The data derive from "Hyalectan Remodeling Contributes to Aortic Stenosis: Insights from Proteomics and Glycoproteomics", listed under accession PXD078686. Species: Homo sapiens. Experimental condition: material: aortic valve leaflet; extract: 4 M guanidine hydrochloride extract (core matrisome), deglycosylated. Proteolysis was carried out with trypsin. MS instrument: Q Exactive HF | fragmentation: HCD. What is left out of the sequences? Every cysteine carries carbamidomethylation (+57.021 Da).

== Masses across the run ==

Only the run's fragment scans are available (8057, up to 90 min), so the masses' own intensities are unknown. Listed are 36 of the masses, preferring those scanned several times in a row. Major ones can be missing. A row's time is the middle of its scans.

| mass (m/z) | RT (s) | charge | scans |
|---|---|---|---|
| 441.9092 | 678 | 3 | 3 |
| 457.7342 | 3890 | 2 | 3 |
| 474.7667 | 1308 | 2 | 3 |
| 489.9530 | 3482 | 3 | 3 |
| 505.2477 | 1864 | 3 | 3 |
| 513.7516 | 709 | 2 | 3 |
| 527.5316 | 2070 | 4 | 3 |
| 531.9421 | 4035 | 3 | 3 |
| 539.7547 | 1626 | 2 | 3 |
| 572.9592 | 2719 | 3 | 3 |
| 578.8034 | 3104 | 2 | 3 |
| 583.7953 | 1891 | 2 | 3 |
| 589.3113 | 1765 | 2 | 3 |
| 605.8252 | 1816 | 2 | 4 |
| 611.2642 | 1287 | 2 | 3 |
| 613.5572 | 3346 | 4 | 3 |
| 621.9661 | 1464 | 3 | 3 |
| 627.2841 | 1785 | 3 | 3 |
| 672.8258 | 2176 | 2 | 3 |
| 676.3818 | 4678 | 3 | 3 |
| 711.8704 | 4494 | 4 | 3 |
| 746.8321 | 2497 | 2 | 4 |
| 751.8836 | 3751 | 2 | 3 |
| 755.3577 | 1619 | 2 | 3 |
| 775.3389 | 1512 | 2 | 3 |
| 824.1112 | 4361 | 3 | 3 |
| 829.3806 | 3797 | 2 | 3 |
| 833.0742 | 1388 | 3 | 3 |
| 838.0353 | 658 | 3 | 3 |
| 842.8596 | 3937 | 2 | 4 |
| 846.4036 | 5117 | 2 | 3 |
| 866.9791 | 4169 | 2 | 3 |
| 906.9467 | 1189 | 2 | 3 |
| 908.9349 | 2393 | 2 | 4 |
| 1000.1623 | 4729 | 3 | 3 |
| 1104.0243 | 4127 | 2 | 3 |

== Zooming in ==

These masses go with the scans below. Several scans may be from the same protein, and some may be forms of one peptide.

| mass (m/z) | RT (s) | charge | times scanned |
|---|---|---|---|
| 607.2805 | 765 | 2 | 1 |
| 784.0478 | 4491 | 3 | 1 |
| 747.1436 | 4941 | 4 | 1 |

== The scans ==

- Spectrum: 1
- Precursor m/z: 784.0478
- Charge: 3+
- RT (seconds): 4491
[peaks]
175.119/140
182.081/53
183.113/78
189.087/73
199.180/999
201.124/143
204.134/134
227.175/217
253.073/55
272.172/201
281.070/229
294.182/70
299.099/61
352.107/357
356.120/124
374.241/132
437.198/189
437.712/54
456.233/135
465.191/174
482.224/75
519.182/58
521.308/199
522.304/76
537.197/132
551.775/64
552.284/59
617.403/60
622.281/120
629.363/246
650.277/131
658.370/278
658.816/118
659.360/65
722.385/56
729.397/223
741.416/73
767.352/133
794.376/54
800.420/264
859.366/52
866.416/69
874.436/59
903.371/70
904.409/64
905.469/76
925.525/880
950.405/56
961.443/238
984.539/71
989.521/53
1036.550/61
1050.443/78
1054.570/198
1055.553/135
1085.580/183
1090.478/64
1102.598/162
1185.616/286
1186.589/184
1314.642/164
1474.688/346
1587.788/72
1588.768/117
Best match: IIDGGSGYLCEMEPVAHFGLGK 99%
Protein: Cartilage acidic protein 1 (CRTAC1, Q9NQ79)
Fragment assignments:
199.18: a2
204.13: y2
227.18: b2
374.24: y4
521.31: y5
658.37: y6
729.40: y7
794.38: y14^2+
925.53: y9
1036.55: y10-H2O
1054.57: y10
1185.62: y11
1314.64: y12
1474.69: y13
1587.79: y14

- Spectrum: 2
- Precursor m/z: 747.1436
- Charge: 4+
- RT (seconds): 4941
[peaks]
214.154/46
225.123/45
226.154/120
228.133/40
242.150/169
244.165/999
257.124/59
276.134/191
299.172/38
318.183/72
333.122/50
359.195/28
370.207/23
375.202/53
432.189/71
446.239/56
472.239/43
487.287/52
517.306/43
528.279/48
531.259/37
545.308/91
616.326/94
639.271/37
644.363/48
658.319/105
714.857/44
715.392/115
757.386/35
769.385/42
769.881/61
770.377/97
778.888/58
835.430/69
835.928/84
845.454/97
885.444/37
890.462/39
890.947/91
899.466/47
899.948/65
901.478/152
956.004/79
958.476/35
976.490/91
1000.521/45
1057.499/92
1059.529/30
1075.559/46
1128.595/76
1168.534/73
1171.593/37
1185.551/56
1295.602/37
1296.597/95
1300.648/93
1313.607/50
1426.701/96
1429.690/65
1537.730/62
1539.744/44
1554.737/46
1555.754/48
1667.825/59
Best match: GLFQVVSGGMVLQLQQGDQVWVEKDPK 99%
Protein: Complement C1q subcomponent subunit A (C1QA, P02745)
Fragment assignments:
214.15: internal-LQ-CO
226.15: y2-H2O
228.13: internal-QV
242.15: internal-LQ
244.17: y2
257.12: internal-QQ
276.13: internal-FQ
318.18: b3
333.12: internal-SGGM
359.20: y3
370.21: internal-QLQ
375.20: internal-FQV
446.24: b4
472.24: internal-VEKD
487.29: y4
528.28: b5-NH3
545.31: b5
616.33: y5
714.86: y12^2+
715.39: y6
769.88: y13-H2O^2+
770.38: y13-NH3^2+
778.89: y13^2+
835.43: y14^2+
835.93: y14^2+ 13C
845.45: b9
890.46: y15-H2O^2+
890.95: y15-NH3^2+
899.47: y15^2+
901.48: y7
956.00: y16^2+
958.48: b10-H2O
976.49: b10
1075.56: b11
1128.60: y9
1171.59: y21^2+
1300.65: y11
1539.74: y13-NH3

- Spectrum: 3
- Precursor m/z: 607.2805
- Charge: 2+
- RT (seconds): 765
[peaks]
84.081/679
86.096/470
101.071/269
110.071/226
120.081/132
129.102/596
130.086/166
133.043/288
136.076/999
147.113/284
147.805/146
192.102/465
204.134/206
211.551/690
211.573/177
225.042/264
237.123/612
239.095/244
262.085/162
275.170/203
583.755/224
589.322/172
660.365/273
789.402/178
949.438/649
Best match: YTCEATNVAGK 99%
Protein: Hemicentin-1 (HMCN1, Q96RW7)
Fragment assignments:
84.08: immonium K-NH3
129.10: y1-H2O
130.09: y1-NH3
133.04: immonium C(cam)
136.08: immonium Y
147.11: y1
204.13: y2
237.12: a2
262.09: internal-TC
275.17: y3
589.32: y6
660.37: y7
789.40: y8
949.44: y9

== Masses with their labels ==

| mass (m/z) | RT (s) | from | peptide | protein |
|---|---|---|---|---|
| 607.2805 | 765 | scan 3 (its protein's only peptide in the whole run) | YTCEATNVAGK | HMCN1 (rests on one peptide) |
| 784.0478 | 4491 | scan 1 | IIDGGSGYLCEMEPVAHFGLGK | CRTAC1 |
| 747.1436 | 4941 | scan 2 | GLFQVVSGGMVLQLQQGDQVWVEKDPK | C1QA |